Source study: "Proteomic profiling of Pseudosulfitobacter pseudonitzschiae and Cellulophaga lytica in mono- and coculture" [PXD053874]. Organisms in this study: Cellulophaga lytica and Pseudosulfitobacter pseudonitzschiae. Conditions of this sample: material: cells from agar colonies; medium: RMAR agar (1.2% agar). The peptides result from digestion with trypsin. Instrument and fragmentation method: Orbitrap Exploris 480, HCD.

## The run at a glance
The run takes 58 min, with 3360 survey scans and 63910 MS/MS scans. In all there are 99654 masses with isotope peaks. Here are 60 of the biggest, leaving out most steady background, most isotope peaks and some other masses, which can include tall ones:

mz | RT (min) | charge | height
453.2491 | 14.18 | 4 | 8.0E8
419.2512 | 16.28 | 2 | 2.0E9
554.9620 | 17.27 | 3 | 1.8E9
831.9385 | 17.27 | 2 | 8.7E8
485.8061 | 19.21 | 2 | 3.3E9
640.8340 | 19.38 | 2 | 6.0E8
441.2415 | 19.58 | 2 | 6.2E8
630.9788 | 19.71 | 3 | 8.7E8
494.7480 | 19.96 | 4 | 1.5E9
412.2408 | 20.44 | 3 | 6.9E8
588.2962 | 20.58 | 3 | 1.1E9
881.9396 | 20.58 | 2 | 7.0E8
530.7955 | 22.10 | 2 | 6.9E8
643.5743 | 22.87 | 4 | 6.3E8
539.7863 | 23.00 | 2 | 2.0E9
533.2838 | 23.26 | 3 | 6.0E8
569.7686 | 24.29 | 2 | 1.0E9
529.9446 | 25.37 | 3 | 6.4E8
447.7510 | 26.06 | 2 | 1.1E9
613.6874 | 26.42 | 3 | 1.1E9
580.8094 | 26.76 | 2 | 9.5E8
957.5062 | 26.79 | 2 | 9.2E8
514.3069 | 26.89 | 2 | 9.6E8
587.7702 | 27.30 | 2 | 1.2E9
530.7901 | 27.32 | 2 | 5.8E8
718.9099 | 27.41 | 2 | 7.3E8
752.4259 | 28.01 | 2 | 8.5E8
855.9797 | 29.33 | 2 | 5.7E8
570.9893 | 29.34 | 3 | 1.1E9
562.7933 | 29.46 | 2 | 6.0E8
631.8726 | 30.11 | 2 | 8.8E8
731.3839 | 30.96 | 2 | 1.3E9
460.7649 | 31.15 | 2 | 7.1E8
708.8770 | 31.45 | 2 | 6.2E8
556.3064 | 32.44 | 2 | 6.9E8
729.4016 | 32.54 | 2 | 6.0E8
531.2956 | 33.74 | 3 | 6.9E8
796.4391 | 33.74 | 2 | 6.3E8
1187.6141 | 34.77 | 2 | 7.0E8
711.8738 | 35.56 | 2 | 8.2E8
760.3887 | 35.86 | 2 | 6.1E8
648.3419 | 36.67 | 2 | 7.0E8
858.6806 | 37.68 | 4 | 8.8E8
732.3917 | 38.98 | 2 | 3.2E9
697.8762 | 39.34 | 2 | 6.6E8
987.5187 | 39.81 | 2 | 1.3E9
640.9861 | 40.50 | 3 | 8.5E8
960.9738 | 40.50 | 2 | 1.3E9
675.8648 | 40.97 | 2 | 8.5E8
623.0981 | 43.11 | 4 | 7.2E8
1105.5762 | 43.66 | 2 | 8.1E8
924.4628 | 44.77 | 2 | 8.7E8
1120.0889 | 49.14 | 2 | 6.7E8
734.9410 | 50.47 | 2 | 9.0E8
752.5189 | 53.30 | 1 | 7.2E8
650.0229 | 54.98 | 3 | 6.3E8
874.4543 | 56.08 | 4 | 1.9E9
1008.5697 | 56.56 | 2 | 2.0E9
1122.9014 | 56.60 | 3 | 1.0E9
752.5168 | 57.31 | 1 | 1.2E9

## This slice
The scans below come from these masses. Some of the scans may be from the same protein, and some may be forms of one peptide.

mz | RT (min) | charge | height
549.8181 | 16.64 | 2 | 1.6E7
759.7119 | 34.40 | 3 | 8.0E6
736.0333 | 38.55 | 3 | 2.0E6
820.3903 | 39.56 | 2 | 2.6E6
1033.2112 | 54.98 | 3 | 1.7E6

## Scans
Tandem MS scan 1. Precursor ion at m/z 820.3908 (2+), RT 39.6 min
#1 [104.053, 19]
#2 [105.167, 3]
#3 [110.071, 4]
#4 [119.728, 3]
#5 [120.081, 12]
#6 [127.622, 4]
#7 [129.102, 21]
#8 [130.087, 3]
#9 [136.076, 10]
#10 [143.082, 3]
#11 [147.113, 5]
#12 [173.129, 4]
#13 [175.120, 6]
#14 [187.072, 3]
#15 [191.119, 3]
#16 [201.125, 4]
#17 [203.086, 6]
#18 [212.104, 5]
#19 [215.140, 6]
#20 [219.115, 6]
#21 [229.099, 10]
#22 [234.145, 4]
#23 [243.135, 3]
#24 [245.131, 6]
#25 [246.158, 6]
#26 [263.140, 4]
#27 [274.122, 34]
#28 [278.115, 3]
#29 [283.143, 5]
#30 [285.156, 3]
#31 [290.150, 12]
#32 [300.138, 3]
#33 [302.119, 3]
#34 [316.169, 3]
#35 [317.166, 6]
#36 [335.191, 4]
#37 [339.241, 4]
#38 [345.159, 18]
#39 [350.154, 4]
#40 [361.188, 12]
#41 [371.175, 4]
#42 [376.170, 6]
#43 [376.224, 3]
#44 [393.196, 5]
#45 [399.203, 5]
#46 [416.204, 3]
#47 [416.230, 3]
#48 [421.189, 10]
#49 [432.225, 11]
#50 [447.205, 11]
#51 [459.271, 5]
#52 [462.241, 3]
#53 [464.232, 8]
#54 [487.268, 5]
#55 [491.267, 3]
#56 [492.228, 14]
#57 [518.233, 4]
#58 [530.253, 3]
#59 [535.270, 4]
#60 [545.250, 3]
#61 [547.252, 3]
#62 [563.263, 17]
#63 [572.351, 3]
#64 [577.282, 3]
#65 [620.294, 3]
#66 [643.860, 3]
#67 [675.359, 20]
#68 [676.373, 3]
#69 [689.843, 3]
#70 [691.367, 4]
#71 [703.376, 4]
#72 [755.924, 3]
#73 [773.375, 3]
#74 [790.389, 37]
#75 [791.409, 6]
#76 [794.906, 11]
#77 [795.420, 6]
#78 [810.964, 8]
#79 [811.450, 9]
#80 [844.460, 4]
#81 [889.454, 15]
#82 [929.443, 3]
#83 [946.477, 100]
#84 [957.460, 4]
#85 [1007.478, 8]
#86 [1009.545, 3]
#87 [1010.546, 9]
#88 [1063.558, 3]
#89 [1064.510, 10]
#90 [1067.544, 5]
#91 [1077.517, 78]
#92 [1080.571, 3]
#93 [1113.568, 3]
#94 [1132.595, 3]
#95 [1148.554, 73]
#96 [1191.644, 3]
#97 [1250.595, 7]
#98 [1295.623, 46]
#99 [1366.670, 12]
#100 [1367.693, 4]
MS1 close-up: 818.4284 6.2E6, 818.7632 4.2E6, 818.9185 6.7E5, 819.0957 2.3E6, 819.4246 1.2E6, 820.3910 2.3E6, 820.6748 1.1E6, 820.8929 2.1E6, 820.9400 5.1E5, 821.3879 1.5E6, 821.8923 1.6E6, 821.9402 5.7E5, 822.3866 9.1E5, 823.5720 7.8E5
Peak labels: 104.053: imm(M); 120.081: imm(F); 143.082: b2; 175.120: y1; 191.119: int. AF-28; 203.086: int. AM; 219.115: int. AF; 246.158: y2; 274.122: b3; 285.156: int. NVA; 290.150: int. AFA; 317.166: a4; 345.159: b4; 350.154: int. MAF; 421.189: int. AMAF; 459.271: y4; 464.232: a5; 492.228: b5; 530.253: y10-18(2+); 535.270: a6; 545.250: b6-18; 563.263: b6; 572.351: y5; 675.359: y6; 790.389: y7; 889.454: y8; 929.443: y9-17; 946.477: y9; 1077.517: y10; 1148.554: y11; 1295.623: y12; 1366.670: y13
Likeliest peptide: AAMAFAMGVDCINVAR
How sure: 0.90

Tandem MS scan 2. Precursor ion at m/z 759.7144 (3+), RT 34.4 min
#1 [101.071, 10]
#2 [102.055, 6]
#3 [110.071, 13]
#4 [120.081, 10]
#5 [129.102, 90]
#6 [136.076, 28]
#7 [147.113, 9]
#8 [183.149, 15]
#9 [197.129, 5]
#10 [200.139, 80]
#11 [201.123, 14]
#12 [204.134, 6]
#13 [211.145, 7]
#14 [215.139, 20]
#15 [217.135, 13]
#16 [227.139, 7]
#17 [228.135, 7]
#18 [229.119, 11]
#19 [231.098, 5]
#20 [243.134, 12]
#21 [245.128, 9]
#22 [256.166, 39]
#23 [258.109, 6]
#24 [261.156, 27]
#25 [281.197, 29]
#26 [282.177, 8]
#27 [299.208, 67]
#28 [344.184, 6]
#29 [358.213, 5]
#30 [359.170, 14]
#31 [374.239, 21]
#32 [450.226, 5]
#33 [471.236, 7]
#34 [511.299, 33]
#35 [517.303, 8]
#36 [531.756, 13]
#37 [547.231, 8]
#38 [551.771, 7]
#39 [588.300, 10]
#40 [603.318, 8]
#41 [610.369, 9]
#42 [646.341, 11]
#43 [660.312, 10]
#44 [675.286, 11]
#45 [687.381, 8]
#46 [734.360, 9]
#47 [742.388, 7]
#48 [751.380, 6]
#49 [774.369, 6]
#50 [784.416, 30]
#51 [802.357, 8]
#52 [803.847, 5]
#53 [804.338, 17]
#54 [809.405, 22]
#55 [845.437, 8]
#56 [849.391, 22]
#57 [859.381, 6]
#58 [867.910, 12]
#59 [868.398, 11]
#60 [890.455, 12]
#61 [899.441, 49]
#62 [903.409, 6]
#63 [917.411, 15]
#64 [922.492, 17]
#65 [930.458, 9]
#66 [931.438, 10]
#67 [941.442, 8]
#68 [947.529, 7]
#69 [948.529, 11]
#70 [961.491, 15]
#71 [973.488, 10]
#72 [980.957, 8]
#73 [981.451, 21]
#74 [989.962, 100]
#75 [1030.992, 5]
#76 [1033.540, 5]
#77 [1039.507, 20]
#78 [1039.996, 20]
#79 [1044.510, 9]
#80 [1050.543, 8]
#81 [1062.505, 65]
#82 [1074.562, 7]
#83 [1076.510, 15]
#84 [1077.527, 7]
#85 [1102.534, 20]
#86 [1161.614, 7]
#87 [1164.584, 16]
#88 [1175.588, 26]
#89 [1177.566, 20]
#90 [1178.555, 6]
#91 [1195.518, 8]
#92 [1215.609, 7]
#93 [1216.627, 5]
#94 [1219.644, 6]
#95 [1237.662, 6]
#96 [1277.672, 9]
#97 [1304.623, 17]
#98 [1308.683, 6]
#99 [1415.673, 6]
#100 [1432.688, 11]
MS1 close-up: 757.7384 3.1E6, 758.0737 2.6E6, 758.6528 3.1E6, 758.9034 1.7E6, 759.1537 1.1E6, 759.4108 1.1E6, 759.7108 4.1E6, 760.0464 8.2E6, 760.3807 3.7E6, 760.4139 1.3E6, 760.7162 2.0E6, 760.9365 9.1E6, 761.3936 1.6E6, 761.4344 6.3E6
Peak labels: 101.071: imm(Q); 102.055: imm(E); 110.071: imm(H); 120.081: imm(F); 129.102: y1-18; 136.076: imm(Y); 147.113: y1; 197.129: int. VP; 200.139: b2; 204.134: y2; 215.139: int. EL-28; 217.135: int. PF-28; 228.135: int. LGG; 243.134: int. EL; 245.128: int. PF; 258.109: int. QE; 261.156: y3; 281.197: b3-18; 282.177: b3-17; 299.208: b3; 359.170: int. PFN; 374.239: y4; 450.226: y8(2+); 511.299: y5; 531.756: y9(2+); 547.231: int. PFNGM; 551.771: b10(2+); 588.300: y10(2+); 610.369: y6; 660.312: y17(3+); 784.416: y7; 802.357: y14-17(2+); 845.437: b8; 859.381: y15-17(2+); 867.910: y15(2+); 899.441: y8; 941.442: y16(2+); 973.488: b9; 980.957: y17-18(2+); 981.451: y17-17(2+); 989.962: y17(2+); 1030.992: y18-17(2+); 1039.507: y18(2+); 1062.505: y9; 1102.534: b10; 1175.588: y10; 1215.609: b11; 1304.623: y11; 1415.673: y12-17; 1432.688: y12
Likeliest peptide: AKVPFNGMQELYDC[+71.0371]VHLGGK
How sure: 0.90

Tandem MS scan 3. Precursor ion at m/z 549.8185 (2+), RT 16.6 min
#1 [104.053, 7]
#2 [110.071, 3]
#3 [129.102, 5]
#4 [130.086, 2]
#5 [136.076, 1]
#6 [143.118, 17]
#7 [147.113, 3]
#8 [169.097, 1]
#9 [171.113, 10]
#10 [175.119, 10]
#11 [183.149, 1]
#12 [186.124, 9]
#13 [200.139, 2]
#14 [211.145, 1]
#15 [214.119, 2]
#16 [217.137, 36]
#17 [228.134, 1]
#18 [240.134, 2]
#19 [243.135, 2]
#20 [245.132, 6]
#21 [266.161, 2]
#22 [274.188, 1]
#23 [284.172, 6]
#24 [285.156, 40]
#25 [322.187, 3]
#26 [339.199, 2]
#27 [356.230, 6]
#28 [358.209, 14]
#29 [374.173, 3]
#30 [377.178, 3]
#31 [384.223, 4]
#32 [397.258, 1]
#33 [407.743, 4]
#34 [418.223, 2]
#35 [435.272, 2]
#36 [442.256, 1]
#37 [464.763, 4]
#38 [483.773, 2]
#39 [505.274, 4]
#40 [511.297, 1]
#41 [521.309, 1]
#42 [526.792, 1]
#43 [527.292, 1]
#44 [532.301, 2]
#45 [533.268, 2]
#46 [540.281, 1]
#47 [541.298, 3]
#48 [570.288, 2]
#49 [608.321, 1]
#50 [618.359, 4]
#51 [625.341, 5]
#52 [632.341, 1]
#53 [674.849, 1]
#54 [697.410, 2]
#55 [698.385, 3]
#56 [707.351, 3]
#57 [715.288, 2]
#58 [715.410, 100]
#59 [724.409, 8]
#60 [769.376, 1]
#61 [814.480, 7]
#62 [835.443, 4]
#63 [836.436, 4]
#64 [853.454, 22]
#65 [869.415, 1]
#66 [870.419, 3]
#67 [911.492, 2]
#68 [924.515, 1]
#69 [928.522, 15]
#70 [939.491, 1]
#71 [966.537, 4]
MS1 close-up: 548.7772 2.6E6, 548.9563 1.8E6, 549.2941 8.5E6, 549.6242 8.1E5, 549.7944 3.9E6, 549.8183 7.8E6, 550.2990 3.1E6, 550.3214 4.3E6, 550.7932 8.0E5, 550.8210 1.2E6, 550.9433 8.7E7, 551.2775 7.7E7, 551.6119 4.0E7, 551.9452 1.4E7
Peak labels: 143.118: a2; 171.113: b2; 175.119: y1; 183.149: int. PL-28; 186.124: int. NV-28; 200.139: int. IN-28; 211.145: int. PL; 214.119: int. NV; 228.134: int. IN; 285.156: b3; 356.230: a4; 358.209: y6(2+); 377.178: y3; 384.223: b4; 407.743: y7(2+); 464.763: y8(2+); 505.274: y4; 521.309: y9(2+); 541.298: prec-17(2+); 618.359: y5; 698.385: y6-17; 715.410: y6; 814.480: y7; 911.492: y8-17; 924.515: b9; 928.522: y8
Likeliest peptide: GINVPLKSDR
How sure: 0.99
Probable second peptide in the scan: MIEVNNLHK/2 at m/z 549.29, with 147.113: y1; 245.132: b2; 284.172: y2; 374.173: b3; 397.258: y3; 511.297: y4; 625.341: y5; 724.409: y6; 853.454: y7; 966.537: y8

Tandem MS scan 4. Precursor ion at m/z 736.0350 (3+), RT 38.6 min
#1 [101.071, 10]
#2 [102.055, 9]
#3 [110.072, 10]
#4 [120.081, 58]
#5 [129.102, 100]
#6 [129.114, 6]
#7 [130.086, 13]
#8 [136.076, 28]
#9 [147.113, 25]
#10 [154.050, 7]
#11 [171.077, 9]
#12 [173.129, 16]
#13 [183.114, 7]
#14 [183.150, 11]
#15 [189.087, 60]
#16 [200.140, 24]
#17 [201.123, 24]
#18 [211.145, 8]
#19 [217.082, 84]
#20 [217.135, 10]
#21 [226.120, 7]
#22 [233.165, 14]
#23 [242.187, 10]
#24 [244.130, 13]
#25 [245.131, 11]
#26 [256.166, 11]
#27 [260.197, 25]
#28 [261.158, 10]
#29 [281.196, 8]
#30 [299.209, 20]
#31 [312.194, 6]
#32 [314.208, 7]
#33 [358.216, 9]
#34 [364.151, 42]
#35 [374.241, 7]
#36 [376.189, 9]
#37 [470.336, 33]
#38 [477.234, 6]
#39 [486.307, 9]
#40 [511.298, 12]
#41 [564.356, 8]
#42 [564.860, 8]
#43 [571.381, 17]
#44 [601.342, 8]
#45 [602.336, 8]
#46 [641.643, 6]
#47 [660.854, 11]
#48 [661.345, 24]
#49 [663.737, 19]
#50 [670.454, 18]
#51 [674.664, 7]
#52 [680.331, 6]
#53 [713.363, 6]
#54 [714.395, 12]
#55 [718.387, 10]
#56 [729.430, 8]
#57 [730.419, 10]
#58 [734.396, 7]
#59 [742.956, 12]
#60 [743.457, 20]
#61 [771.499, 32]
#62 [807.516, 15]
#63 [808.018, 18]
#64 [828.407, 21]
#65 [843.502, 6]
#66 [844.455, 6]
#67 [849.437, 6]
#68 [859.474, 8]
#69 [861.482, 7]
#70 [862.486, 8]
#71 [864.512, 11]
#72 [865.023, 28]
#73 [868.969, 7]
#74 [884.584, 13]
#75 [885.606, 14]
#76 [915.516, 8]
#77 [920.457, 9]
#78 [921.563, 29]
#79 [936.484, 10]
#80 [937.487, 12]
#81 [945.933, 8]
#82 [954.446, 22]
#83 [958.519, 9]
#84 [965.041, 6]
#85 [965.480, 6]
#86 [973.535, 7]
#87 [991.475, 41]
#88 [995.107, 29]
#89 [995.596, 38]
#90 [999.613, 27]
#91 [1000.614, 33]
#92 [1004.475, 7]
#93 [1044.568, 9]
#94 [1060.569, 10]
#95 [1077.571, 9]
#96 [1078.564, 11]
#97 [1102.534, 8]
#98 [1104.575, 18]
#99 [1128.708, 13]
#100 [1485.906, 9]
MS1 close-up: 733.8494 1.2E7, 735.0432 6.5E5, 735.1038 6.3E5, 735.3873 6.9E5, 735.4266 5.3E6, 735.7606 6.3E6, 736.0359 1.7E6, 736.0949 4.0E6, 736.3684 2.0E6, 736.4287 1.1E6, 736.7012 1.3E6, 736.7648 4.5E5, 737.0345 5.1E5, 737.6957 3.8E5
Relative to scan 2, this peptide measures about 71.04 Da lighter. Shared peaks include scan 2's b2, b3, b10, y1, y3, y4 and y5. Moved by the same mass, divided by the ion's charge: scan 2's y8 to 828.407, y9 to 991.475, y17(2+) to 954.446.
Peak labels: 101.071: imm(Q); 102.055: imm(E); 110.072: imm(H); 120.081: imm(F); 129.102: y1-18; 130.086: y1-17; 136.076: imm(Y); 147.113: y1; 183.114: b2-17; 200.140: b2; 244.130: y3-17; 261.158: y3; 281.196: b3-18; 299.209: b3; 374.241: y4; 511.298: y5; 714.395: b7; 828.407: y8; 945.933: y17-17(2+); 954.446: y17(2+); 991.475: y9; 1102.534: b10
Likeliest peptide: AKVPFNGMQELYDCVHLGGK
How sure: 0.90

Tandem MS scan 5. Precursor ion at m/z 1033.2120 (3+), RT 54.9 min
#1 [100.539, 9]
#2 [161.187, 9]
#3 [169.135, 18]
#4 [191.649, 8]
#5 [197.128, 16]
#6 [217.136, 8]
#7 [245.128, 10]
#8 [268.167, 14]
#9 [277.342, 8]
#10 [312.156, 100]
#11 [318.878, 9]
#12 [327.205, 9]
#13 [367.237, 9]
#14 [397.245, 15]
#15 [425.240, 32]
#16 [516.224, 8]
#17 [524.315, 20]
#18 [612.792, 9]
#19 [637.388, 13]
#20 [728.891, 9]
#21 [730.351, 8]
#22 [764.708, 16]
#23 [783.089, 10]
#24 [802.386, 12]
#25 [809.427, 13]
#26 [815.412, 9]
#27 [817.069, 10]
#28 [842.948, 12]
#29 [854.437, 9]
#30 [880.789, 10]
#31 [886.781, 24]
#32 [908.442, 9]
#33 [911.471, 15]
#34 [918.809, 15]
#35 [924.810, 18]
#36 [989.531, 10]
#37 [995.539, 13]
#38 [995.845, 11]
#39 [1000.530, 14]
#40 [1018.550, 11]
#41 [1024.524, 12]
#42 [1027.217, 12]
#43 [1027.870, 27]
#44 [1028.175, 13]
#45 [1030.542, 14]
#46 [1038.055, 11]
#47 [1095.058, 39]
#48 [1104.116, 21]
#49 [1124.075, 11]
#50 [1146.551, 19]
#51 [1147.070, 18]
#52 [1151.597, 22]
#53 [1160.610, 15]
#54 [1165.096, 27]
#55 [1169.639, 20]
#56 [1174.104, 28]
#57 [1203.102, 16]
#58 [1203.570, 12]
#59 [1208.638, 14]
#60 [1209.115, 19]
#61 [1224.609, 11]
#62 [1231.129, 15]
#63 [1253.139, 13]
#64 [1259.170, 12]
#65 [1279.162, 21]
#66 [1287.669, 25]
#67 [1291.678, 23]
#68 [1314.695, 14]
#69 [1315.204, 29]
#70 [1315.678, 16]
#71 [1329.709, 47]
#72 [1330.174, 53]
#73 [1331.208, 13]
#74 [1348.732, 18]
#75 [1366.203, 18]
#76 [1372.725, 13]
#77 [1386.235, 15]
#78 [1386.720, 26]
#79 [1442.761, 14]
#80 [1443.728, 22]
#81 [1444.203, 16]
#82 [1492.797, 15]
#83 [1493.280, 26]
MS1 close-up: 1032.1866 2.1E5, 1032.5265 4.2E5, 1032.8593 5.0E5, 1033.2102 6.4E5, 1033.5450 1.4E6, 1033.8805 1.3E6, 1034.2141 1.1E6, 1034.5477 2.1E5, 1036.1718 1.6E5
Peak labels: none made
Likeliest peptide: not identified

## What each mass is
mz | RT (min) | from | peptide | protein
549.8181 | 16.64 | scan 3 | GINVPLKSDR | Glutamate synthase (NADPH) (F0RB08)
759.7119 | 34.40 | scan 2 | AKVPFNGMQELYDC[+71.0371]VHLGGK | Glutamate synthase (NADPH) (F0RB08)
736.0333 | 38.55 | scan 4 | AKVPFNGMQELYDCVHLGGK | Glutamate synthase (NADPH) (F0RB08)
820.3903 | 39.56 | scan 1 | AAMAFAMGVDCINVAR | Glutamate synthase (NADPH) (F0RB08)
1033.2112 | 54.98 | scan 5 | unassigned | -

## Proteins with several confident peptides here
- Scans 1, 2, 3 and 4: 3 peptides of Glutamate synthase (NADPH) (Celly_2768, F0RB08). These scans cover residues 387-402, 435-444 and 498-517 of its 526 residues.